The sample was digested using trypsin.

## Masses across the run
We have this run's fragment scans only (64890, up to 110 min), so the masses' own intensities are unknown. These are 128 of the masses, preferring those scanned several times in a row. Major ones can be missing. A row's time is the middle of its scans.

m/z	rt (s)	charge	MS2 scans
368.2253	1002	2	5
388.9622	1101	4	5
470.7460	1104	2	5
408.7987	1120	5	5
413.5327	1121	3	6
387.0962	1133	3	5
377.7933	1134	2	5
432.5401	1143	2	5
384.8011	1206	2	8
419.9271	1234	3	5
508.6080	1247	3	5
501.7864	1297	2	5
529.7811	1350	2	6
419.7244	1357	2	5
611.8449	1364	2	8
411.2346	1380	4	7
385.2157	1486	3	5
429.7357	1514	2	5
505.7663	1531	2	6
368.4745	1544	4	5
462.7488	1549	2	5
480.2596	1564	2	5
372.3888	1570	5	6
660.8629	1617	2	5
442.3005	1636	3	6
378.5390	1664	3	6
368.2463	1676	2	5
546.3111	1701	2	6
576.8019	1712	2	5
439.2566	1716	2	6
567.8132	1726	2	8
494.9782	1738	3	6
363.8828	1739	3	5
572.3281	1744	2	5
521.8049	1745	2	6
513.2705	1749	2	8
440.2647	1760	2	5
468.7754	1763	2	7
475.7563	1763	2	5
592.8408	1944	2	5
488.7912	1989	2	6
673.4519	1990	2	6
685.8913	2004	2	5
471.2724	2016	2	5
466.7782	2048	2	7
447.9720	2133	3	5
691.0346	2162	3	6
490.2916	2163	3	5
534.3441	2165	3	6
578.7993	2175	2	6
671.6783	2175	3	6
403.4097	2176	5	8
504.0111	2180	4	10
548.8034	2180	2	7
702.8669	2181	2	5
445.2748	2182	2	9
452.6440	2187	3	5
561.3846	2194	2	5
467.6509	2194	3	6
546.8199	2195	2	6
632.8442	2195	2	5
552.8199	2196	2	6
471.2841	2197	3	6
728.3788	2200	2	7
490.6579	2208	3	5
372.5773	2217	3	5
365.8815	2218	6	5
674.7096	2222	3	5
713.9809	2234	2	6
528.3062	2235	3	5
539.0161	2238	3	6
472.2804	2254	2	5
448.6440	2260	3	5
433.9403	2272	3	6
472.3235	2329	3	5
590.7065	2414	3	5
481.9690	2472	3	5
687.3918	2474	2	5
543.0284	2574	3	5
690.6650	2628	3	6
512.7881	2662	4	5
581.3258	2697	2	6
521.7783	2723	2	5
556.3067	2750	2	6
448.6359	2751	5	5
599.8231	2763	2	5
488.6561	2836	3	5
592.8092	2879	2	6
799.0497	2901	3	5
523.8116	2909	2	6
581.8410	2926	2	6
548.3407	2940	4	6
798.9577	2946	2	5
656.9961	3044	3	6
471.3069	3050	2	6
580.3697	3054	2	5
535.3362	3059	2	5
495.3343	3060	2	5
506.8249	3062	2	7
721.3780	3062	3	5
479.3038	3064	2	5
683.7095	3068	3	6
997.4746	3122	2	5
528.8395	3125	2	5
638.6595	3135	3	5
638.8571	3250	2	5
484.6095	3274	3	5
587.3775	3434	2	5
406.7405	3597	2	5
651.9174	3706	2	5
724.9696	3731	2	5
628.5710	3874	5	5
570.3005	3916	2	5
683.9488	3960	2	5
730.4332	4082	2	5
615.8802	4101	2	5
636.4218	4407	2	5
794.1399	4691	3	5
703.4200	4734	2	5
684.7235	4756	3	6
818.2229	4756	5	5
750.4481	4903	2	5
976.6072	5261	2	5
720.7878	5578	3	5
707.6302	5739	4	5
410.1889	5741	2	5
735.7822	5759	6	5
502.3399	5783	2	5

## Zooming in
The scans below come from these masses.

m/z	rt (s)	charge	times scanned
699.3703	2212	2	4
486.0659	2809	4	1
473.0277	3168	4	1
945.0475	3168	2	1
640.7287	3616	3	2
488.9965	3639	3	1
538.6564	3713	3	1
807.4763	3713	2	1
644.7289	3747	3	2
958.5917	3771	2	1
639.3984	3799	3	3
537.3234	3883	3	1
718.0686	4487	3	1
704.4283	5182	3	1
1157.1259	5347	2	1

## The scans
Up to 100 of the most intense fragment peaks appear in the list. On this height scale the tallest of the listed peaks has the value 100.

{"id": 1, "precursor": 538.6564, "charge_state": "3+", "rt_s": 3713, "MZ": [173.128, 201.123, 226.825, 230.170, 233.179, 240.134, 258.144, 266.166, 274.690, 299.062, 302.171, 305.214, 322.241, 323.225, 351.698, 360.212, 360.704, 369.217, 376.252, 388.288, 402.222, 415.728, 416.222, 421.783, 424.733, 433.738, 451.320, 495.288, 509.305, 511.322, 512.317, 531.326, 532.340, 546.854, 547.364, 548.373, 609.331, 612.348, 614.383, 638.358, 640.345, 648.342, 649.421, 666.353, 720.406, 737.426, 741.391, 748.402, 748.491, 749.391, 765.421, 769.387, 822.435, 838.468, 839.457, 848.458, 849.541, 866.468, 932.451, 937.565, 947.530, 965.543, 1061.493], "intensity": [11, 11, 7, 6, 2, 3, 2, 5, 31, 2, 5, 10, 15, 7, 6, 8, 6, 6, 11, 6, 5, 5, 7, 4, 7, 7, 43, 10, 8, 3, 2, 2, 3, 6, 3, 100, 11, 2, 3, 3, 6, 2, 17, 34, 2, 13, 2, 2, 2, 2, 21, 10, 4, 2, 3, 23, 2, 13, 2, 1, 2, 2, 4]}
Ion assignments: 451.320: y1 +K(+304.21) | 548.373: y2 +P | 274.690: y2++ | 649.421: y3 +T | 748.491: y4 +V | 849.541: y5 +T | 495.288: b1 +(+304.21)-W(+3.99) | 609.331: b2 +N | 666.353: b3 +G | 765.421: b4 +V | 866.468: b5 +T | 965.543: b6 +V | 648.342: b3-H2O | 748.402: b4-NH3 | 848.458: b5-H2O | 947.530: b6-H2O | 638.358: a3 | 737.426: a4 | 173.128: internal VT-CO | 201.123: internal VT | 240.134: internal GVT-H2O | 258.144: internal GVT | 302.171: internal TVT | 305.214: whole tag
Suggested sequence: (+304.21)-W(+3.99)NGVTVTPK(+304.21), probability 0.90

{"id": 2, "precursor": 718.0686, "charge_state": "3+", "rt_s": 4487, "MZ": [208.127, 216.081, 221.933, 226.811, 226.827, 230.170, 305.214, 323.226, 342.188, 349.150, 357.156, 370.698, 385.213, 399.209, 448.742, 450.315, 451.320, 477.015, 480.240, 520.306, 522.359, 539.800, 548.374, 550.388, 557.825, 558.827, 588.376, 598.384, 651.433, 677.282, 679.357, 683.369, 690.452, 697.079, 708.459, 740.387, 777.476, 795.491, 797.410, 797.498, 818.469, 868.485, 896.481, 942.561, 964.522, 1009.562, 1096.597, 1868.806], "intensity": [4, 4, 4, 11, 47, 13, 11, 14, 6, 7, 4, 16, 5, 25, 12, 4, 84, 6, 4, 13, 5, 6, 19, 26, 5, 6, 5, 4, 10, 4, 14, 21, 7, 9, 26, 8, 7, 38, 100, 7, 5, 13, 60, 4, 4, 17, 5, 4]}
Ion assignments: 451.320: y1 +K(+304.21) | 550.388: y2 +V | 651.433: y3 +T | 708.459: y4 +G | 795.491: y5 +S | 942.561: y6 +F | 520.306: b3 +(+304.21)-GSA | 683.369: b4 +Y | 740.387: b5 +G | 797.410: b6 +G | 896.481: b7 +V | 1009.562: b8 +L | 1096.597: b9 +S | 690.452: y4-H2O | 777.476: y5-H2O | 868.485: a7 | 349.150: internal SNF | 305.214: whole tag
Suggested sequence: (+304.21)-GSAYGGVLSNFSGTVK(+304.21), probability 0.99

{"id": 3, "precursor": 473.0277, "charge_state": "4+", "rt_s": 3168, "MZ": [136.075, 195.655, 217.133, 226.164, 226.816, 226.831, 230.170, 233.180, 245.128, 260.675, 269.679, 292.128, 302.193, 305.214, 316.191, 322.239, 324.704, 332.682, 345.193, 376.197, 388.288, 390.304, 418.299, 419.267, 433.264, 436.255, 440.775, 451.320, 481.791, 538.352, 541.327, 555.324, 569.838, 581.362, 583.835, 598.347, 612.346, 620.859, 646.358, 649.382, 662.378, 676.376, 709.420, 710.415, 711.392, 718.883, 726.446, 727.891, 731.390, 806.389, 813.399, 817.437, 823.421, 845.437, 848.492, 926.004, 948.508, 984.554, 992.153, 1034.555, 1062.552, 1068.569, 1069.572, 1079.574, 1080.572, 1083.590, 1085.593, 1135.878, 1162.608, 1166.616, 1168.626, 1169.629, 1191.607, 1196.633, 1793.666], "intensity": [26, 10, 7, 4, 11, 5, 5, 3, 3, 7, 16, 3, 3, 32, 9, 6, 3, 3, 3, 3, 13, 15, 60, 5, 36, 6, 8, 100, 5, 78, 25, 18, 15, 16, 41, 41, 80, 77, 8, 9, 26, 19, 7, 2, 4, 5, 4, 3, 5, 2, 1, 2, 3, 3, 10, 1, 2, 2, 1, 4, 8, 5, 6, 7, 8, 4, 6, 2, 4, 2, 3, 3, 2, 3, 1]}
Ion assignments: 451.320: y1 +K(+304.21) | 226.164: y1++ | 538.352: y2 +S | 269.679: y2++ | 418.299: b1 +(+304.21)-I | 581.362: b2 +Y | 709.420: b3 +Q | 433.264: b4++ +R | 481.791: b5++ +P | 555.324: b6++ +F | 583.835: b7++ +G | 612.346: b8++ +G | 676.376: b9++ +Q | 260.675: y2-H2O++ | 649.382: y3-NH3 | 324.704: y3-H2O++ | 646.358: y9-NH3++ | 727.891: y10-NH3++ | 848.492: b4-NH3 | 390.304: a1 | 217.133: internal PF-CO | 245.128: internal PF | 292.128: internal YQ | 136.075: imm Y | 305.214: whole tag
Suggested sequence: (+304.21)-IYQRPFGGQSK(+304.21), probability 0.99

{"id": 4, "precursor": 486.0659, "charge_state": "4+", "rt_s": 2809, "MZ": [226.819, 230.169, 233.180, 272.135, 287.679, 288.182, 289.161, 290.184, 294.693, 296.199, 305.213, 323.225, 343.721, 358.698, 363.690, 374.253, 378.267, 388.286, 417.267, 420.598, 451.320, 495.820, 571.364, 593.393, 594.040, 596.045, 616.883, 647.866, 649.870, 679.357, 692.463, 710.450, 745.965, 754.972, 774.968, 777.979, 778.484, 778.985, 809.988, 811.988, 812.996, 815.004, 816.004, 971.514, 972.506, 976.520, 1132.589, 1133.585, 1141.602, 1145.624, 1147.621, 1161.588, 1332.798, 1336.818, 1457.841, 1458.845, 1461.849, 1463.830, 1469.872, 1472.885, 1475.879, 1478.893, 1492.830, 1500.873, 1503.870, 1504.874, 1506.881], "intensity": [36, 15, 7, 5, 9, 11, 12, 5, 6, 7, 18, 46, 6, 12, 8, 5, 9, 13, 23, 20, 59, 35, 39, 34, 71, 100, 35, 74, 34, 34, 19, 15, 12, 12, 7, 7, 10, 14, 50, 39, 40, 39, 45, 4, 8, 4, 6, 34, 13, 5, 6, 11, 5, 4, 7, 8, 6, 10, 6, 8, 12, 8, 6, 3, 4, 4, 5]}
Ion assignments: 451.320: y1 +K(+304.21) | 593.393: y3 +AA | 692.463: y4 +V | 288.182: b2++ +(+304.21)-RN | 374.253: b4+++ +K(+304.21)L | 417.267: b5+++ +E | 710.450: b7++ +VA | 745.965: b8++ +A | 495.820: b3-NH3++ | 616.883: b5-NH3++ | 305.213: whole tag
Suggested sequence: (+304.21)-RNK(+304.21)LEVAAK(+304.21), probability 0.75

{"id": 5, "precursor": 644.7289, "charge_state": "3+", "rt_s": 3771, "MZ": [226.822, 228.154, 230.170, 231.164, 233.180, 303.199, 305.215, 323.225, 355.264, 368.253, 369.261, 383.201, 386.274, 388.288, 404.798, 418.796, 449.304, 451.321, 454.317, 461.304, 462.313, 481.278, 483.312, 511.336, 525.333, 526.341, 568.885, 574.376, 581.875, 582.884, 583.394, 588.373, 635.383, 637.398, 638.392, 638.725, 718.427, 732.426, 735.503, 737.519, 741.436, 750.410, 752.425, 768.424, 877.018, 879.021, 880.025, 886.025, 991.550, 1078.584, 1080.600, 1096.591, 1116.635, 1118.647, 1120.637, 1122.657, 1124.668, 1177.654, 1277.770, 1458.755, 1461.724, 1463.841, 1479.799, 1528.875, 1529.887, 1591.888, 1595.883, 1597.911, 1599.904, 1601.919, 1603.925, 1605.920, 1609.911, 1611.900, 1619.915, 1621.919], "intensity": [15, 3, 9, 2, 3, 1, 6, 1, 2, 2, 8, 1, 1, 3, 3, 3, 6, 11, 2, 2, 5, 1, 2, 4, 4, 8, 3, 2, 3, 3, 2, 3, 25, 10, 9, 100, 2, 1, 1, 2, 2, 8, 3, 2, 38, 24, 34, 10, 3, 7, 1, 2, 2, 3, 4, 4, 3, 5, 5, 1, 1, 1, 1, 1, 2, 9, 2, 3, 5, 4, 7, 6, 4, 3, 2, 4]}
Ion assignments: 451.321: y1 +K(+304.21) | 768.424: y3 +DW(+15.99) | 1096.591: y6 +SQL | 737.519: b1 +(+304.21)-K(+304.21) | 369.261: b1++ | 418.796: b2++ +V | 462.313: b3++ +S | 526.341: b4++ +Q | 582.884: b5++ +L | 741.436: b7++ +DW(+15.99) | 635.383: y2-H2O | 750.410: y3-H2O | 991.550: y5-H2O | 1078.584: y6-H2O | 1177.654: y7-H2O | 574.376: b5-NH3++ | 1463.841: b7-H2O | 732.426: b7-H2O++ | 638.725: prec-H2O+++ | 305.215: whole tag
Suggested sequence: (+304.21)-K(+304.21)VSQLDW(+15.99)K(+304.21), probability 0.40

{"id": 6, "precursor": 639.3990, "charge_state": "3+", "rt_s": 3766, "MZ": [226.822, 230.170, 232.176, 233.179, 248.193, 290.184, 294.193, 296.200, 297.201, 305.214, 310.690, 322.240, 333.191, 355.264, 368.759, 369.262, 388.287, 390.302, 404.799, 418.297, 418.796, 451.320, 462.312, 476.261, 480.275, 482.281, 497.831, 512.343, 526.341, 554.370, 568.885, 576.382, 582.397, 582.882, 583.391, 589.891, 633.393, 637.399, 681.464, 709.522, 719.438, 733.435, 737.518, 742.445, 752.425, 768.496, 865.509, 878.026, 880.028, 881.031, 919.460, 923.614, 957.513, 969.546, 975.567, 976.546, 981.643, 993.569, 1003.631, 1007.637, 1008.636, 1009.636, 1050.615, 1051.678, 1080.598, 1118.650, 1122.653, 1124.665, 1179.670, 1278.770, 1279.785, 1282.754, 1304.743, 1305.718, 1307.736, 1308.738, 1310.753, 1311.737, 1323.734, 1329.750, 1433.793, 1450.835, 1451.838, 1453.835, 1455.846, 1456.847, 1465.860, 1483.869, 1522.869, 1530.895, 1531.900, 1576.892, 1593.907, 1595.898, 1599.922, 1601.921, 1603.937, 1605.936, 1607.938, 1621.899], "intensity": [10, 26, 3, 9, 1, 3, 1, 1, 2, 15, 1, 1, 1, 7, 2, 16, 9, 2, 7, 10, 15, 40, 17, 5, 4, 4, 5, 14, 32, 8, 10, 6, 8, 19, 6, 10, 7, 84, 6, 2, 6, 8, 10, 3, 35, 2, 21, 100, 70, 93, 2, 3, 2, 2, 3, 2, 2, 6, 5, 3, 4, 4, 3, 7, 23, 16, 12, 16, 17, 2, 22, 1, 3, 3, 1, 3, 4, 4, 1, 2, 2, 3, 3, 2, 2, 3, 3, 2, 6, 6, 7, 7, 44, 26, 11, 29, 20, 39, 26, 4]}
Ion assignments: 451.320: y1 +K(+304.21) | 637.399: y2 +W | 752.425: y3 +D | 865.509: y4 +L | 993.569: y5 +Q | 1080.598: y6 +S | 1179.670: y7 +V | 737.518: b1 +(+304.21)-K(+304.21) | 369.262: b1++ | 418.796: b2++ +V | 923.614: b3 +S | 462.312: b3++ | 1051.678: b4 +Q | 526.341: b4++ | 582.882: b5++ +L | 1279.785: b6 +D | 1465.860: b7 +W | 733.435: b7++ | 310.690: y2-NH3++ | 976.546: y5-NH3 | 709.522: a1 | 633.393: prec-H2O+++ | 305.214: whole tag
Suggested sequence: (+304.21)-K(+304.21)VSQLDWK(+304.21), probability 0.99

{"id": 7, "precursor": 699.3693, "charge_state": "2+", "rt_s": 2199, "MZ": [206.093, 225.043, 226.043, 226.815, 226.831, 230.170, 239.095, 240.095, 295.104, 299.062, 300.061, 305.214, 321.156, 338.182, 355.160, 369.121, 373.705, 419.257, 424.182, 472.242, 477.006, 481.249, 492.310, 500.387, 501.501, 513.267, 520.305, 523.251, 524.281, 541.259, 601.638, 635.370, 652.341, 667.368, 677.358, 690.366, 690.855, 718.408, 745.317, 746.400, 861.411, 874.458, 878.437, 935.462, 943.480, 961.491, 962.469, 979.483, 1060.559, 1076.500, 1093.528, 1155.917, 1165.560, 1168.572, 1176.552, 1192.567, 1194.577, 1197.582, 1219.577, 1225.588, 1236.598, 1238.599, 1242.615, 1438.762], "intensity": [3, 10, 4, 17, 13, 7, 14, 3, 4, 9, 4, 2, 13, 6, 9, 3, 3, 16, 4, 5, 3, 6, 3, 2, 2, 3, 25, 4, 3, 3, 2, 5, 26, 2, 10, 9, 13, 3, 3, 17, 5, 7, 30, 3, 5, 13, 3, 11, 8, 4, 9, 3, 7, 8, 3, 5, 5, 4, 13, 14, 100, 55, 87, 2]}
Ion assignments: 338.182: y2 +YR | 524.281: y4 +SV | 652.341: y5 +Q | 878.437: y7 +PE | 979.483: y8 +T | 419.257: b1 +(+304.21)-N | 520.305: b2 +T | 746.400: b4 +PE | 874.458: b5 +Q | 961.491: b6 +S | 1060.559: b7 +V | 321.156: y2-NH3 | 861.411: y7-NH3 | 943.480: b6-H2O | 492.310: a2 | 718.408: a4 | 690.366: prec-H2O++ | 690.855: prec-NH3++ | 355.160: internal PEQ | 541.259: internal PEQSV | 305.214: whole tag
Suggested sequence: (+304.21)-NTPEQSVYR, probability 0.99

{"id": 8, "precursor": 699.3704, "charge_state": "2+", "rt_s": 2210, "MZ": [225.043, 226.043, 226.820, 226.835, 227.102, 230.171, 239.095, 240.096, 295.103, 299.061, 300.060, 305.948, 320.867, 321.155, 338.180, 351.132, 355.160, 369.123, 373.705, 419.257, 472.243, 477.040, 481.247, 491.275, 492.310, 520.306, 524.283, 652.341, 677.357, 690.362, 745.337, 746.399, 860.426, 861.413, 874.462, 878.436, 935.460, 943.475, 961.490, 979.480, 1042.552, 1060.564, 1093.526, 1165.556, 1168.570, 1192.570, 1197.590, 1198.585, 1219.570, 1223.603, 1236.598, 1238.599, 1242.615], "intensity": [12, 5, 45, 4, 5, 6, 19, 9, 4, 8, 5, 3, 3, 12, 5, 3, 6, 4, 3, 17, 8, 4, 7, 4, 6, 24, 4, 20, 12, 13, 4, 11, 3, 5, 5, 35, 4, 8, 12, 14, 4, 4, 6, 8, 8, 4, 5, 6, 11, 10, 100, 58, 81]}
The same precursor as scan 7 and at about the same time. Recurring here: that scan's b5, b6, b7, y2, y4, y5, y7 and y8.
Ion assignments: 338.180: y2 +YR | 524.283: y4 +SV | 652.341: y5 +Q | 878.436: y7 +PE | 979.480: y8 +T | 419.257: b1 +(+304.21)-N | 520.306: b2 +T | 746.399: b4 +PE | 874.462: b5 +Q | 961.490: b6 +S | 1060.564: b7 +V | 321.155: y2-NH3 | 860.426: y7-H2O | 861.413: y7-NH3 | 481.247: y8-H2O++ | 943.475: b6-H2O | 1042.552: b7-H2O | 492.310: a2 | 690.362: prec-H2O++ | 355.160: internal PEQ
Suggested sequence: (+304.21)-NTPEQSVYR, probability 0.99

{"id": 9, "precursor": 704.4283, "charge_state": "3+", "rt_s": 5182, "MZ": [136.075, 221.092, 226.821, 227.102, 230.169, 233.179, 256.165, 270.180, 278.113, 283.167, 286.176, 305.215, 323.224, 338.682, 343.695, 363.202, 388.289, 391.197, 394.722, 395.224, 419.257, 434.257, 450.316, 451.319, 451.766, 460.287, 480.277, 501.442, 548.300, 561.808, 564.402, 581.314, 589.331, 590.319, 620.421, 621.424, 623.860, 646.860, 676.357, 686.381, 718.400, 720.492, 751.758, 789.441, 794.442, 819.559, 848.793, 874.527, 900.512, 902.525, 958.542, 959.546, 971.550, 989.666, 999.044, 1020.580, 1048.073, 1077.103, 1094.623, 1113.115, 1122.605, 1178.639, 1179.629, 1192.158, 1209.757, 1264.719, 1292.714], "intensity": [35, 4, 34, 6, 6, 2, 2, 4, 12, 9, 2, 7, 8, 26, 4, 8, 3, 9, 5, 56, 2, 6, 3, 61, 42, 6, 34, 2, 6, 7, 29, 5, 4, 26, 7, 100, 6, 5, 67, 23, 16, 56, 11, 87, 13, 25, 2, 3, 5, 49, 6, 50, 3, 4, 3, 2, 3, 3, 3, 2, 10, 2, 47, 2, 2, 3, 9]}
Ion assignments: 451.319: y1 +K(+304.21) | 564.402: y2 +L | 621.424: y3 +G | 720.492: y4 +V | 819.559: y5 +V | 989.666: y7 +GI | 1209.757: y9 +GY | 434.257: b1 +(+304.21)-E | 548.300: b2 +N | 676.357: b3 +Q | 789.441: b4 +L | 902.525: b5 +I | 959.546: b6 +G | 1122.605: b7 +Y | 1179.629: b8 +G | 1292.714: b9 +I | 874.527: a5 | 1264.719: a9 | 221.092: internal GY | 256.165: internal VVG | 270.180: internal GIV | 278.113: internal GYG | 391.197: internal IGYG | 136.075: imm Y | 305.215: whole tag
Suggested sequence: (+304.21)-ENQLIGYGIVVGLK(+304.21), probability 0.60; or (+304.21)-ENQLLGYGIVVGLK(+304.21), probability 0.35
The sequence fits with Ile and with Leu.

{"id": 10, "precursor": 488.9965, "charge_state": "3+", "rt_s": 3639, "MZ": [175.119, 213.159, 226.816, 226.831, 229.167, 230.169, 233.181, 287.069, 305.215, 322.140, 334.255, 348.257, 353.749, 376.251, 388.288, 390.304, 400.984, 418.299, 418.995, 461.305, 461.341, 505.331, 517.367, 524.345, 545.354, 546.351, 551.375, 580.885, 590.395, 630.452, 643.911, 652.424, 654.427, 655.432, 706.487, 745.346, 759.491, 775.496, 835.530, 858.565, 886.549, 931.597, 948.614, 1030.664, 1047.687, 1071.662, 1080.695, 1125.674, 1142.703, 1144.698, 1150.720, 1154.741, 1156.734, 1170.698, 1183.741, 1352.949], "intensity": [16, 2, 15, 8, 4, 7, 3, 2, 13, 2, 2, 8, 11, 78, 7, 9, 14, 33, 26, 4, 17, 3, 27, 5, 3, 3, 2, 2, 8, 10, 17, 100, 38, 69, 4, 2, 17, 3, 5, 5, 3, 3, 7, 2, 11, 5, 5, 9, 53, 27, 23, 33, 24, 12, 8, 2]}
Ion assignments: 175.119: y1 +R | 706.487: y3 +VK(+304.21) | 353.749: y3++ | 835.530: y4 +E | 948.614: y5 +I | 1047.687: y6 +V | 524.345: y6++ | 418.299: b1 +(+304.21)-I | 517.367: b2 +V | 630.452: b3 +I | 759.491: b4 +E | 858.565: b5 +V | 590.395: y2-NH3 | 931.597: y5-NH3 | 1030.664: y6-NH3 | 390.304: a1 | 305.215: whole tag
Suggested sequence: (+304.21)-IVIEVK(+304.21)R, probability 0.99

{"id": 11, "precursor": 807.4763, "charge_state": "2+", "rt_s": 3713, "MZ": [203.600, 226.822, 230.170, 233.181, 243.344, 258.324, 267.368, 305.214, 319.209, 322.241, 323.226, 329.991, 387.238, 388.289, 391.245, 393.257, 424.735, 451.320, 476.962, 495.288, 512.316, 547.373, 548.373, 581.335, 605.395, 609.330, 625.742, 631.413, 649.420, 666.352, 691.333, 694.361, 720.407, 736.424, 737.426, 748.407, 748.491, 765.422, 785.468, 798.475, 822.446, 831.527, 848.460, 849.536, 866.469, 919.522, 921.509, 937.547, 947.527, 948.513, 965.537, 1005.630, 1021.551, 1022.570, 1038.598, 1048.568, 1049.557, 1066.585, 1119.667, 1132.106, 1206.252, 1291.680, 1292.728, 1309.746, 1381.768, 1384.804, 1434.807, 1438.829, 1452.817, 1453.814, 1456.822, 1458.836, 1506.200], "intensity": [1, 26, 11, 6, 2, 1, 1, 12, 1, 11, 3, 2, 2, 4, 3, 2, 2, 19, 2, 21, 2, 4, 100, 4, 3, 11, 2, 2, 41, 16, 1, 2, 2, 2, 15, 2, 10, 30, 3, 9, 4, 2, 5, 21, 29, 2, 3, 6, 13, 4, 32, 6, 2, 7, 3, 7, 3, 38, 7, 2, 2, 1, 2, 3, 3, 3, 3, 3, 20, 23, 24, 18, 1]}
The same neutral mass as scan 1, in a different charge state and at about the same time. Recurring here: scan 1's b4, b5, b6, y1, y2, y3, y4 and y5.
Ion assignments: 451.320: y1 +K(+304.21) | 548.373: y2 +P | 649.420: y3 +T | 748.491: y4 +V | 849.536: y5 +T | 1005.630: y7 +GV | 1119.667: y8 +N | 495.288: b1 +(+304.21)-W(+3.99) | 609.330: b2 +N | 666.352: b3 +G | 765.422: b4 +V | 866.469: b5 +T | 965.537: b6 +V | 1066.585: b7 +T | 631.413: y3-H2O | 831.527: y5-H2O | 848.460: b5-H2O | 947.527: b6-H2O | 948.513: b6-NH3 | 1048.568: b7-H2O | 1049.557: b7-NH3 | 581.335: a2 | 737.426: a4 | 937.547: a6 | 798.475: prec-H2O++ | 305.214: whole tag
Suggested sequence: (+304.21)-W(+3.99)NGVTVTPK(+304.21), probability 0.90

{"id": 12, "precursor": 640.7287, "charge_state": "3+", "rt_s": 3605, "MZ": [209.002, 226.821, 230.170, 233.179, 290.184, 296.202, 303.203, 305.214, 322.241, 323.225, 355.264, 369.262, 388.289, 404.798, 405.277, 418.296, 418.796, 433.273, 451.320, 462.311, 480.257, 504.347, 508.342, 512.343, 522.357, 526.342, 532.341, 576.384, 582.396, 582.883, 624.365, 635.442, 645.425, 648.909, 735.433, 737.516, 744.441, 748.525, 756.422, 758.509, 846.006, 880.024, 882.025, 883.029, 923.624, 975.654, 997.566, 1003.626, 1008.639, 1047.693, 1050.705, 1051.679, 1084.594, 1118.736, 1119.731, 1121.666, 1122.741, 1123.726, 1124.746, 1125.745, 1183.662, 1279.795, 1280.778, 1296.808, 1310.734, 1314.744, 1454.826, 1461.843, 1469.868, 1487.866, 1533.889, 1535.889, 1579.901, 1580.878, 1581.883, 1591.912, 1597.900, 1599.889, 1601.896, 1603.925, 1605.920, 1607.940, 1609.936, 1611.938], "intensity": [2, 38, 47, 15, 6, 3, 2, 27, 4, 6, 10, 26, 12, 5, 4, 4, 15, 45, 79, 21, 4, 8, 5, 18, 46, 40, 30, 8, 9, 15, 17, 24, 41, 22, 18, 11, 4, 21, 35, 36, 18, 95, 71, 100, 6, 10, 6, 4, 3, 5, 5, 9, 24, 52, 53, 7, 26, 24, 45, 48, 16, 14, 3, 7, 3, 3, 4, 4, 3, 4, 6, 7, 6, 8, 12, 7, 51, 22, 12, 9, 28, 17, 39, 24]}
Compared with scan 6, this peptide measures about 3.99 Da heavier. Recurring here: that scan's b2++, b3, b3++, b4, b4++, b5++, b6 and y1. Moved by the same mass, divided by the ion's charge: scan 6's b7 to 1469.868, b7++ to 735.433, y3 to 756.422, y5 to 997.566, y6 to 1084.594.
Ion assignments: 451.320: y1 +K(+304.21) | 756.422: y3 +DW(+3.99) | 997.566: y5 +QL | 1084.594: y6 +S | 1183.662: y7 +V | 737.516: b1 +(+304.21)-K(+304.21) | 369.262: b1++ | 418.796: b2++ +V | 923.624: b3 +S | 462.311: b3++ | 1051.679: b4 +Q | 526.342: b4++ | 582.883: b5++ +L | 1279.795: b6 +D | 1469.868: b7 +W(+3.99) | 735.433: b7++ | 624.365: y2-NH3 | 305.214: whole tag
Suggested sequence: (+304.21)-K(+304.21)VSQLDW(+3.99)K(+304.21), probability 0.90

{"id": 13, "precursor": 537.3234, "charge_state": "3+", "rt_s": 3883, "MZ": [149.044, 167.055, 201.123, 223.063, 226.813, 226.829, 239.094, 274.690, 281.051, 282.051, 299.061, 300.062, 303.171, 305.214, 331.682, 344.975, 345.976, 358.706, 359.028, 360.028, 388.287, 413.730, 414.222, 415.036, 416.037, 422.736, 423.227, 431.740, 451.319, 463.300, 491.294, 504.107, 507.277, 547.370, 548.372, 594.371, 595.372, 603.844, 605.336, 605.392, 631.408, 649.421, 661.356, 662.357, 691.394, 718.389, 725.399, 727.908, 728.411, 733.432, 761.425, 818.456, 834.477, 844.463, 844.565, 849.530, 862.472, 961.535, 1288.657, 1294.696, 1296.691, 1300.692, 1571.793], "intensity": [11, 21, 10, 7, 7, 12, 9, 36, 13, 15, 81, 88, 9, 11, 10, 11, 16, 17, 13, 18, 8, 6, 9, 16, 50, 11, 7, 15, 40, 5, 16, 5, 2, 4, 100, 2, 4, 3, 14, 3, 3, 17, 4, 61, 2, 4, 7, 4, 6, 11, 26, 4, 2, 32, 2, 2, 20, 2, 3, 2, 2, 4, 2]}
Compared with scan 11, this peptide measures about 3.99 Da lighter. Shared peaks include that scan's y1, y2, y3 and y5. Shifted by that mass: scan 11's b1 to 491.294, b2 to 605.336, b3 to 662.357, b4 to 761.425, b5 to 862.472.
Ion assignments: 451.319: y1 +K(+304.21) | 548.372: y2 +P | 274.690: y2++ | 649.421: y3 +T | 849.530: y5 +TV | 491.294: b1 +(+304.21)-W | 605.336: b2 +N | 662.357: b3 +G | 761.425: b4 +V | 862.472: b5 +T | 961.535: b6 +V | 631.408: y3-H2O | 844.463: b5-H2O | 463.300: a1 | 733.432: a4 | 834.477: a5 | 305.214: whole tag
Suggested sequence: (+304.21)-WNGVTVTPK(+304.21), probability 0.99

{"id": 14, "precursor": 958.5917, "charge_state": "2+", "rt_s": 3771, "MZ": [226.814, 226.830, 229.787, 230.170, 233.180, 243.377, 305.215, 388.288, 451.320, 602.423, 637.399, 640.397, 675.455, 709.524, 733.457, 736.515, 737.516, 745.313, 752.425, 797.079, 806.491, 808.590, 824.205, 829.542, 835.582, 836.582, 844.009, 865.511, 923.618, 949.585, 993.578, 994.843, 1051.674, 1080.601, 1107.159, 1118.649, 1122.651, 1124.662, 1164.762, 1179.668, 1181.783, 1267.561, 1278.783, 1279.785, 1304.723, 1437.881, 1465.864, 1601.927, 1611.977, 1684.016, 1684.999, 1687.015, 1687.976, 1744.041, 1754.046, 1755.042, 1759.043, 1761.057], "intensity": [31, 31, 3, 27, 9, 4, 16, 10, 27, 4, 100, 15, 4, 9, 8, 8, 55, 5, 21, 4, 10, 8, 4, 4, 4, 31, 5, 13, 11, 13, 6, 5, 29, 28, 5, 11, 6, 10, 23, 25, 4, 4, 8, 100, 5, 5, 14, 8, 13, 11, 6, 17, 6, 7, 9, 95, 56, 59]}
Same neutral mass as scan 6, in a different charge state and at about the same time. Shared peaks include scan 6's b6, b7, y1, y2, y3, y4, y6 and y7.
Ion assignments: 451.320: y1 +K(+304.21) | 637.399: y2 +W | 752.425: y3 +D | 865.511: y4 +L | 1080.601: y6 +SQ | 1179.668: y7 +V | 737.516: b1 +(+304.21)-K(+304.21) | 836.582: b2 +V | 923.618: b3 +S | 1051.674: b4 +Q | 1164.762: b5 +L | 1279.785: b6 +D | 640.397: b6++ | 1465.864: b7 +W | 709.524: a1 | 808.590: a2 | 949.585: prec-H2O++ | 305.215: whole tag
Suggested sequence: (+304.21)-K(+304.21)VSQLDWK(+304.21), probability 0.99

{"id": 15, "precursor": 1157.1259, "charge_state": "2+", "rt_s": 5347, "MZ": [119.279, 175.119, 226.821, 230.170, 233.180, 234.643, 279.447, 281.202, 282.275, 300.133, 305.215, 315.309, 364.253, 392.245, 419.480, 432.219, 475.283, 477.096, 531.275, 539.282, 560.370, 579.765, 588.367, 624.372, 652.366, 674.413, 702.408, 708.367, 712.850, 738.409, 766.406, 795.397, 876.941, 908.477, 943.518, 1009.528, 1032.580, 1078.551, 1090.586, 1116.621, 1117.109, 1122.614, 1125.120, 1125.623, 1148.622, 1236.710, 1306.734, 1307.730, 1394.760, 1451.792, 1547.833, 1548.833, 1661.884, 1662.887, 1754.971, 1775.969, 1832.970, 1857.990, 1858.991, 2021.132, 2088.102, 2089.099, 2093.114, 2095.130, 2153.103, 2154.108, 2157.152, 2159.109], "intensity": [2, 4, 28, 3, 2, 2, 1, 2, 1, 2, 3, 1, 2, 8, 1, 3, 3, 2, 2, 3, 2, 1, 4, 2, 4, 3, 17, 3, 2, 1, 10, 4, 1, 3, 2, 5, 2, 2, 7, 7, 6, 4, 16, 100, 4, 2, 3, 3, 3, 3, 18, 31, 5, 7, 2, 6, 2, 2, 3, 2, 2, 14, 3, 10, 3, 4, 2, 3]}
Ion assignments: 175.119: y1 +R | 432.219: y4 +GAE | 708.367: y6 +YL | 795.397: y7 +S | 908.477: y8 +L | 1009.528: y9 +T | 1122.614: y10 +L | 1306.734: y12 +AL | 1547.833: y15 +PGS | 1661.884: y16 +N | 392.245: b1 +(+304.21)-S | 539.282: b2 +M(+15.99) | 652.366: b3 +L | 766.406: b4 +N | 1078.551: b8 | 475.283: b2-CH4SO | 588.367: b3-CH4SO | 702.408: b4-CH4SO | 943.518: b7-CH4SO | 364.253: a1 | 624.372: a3 | 738.409: a4 | 1125.120: prec-CH4SO++ | 305.215: whole tag | 1307.730: y12 isotope | 1548.833: y15 isotope | 1662.887: y16 isotope
Suggested sequence: (+304.21)-SM(+15.99)LNPGSALLTLSYLGAER, probability 0.99

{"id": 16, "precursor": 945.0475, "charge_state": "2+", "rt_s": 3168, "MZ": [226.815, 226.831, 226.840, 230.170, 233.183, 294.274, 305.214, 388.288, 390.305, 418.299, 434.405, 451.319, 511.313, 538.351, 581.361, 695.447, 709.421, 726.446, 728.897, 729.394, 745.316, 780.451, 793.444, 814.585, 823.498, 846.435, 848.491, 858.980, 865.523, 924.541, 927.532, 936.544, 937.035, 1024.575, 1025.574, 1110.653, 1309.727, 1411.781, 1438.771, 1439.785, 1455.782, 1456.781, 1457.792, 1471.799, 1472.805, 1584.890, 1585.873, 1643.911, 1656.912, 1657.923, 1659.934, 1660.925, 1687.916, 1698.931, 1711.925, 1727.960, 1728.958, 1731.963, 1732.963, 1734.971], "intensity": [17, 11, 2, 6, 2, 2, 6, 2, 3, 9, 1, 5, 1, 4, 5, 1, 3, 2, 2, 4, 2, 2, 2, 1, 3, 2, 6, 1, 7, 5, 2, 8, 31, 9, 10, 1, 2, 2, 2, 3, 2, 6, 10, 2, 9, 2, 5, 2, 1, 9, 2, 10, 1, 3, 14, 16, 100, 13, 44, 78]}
Same neutral mass as scan 3, at another charge and at about the same time. Shared peaks include that scan's b1, b2, b3, y1 and y2.
Ion assignments: 451.319: y1 +K(+304.21) | 538.351: y2 +S | 780.451: y5 +GGQ | 927.532: y6 +F | 1024.575: y7 +P | 1471.799: y10 +YQR | 418.299: b1 +(+304.21)-I | 581.361: b2 +Y | 709.421: b3 +Q | 865.523: b4 +R | 1438.771: b10 | 848.491: b4-NH3 | 390.305: a1 | 936.544: prec-NH3++ | 305.214: whole tag | 1025.574: y7 isotope | 1439.785: b10 isotope
Suggested sequence: (+304.21)-IYQRPFGGQSK(+304.21), probability 0.90

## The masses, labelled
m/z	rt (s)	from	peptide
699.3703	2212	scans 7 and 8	(+304.21)-NTPEQSVYR
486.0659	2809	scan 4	(+304.21)-RNK(+304.21)LEVAAK(+304.21) (uncertain)
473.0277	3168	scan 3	(+304.21)-IYQRPFGGQSK(+304.21)
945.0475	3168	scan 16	(+304.21)-IYQRPFGGQSK(+304.21)
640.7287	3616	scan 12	(+304.21)-K(+304.21)VSQLDW(+3.99)K(+304.21)
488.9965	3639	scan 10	(+304.21)-IVIEVK(+304.21)R
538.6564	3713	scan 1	(+304.21)-W(+3.99)NGVTVTPK(+304.21)
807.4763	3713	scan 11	(+304.21)-W(+3.99)NGVTVTPK(+304.21)
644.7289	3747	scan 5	(+304.21)-K(+304.21)VSQLDW(+15.99)K(+304.21) (only a guess)
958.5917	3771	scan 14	(+304.21)-K(+304.21)VSQLDWK(+304.21)
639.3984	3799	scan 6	(+304.21)-K(+304.21)VSQLDWK(+304.21)
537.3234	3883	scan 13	(+304.21)-WNGVTVTPK(+304.21)
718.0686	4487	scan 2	(+304.21)-GSAYGGVLSNFSGTVK(+304.21)
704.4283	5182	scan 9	(+304.21)-ENQLIGYGIVVGLK(+304.21) (I or L uncertain)
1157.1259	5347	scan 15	(+304.21)-SM(+15.99)LNPGSALLTLSYLGAER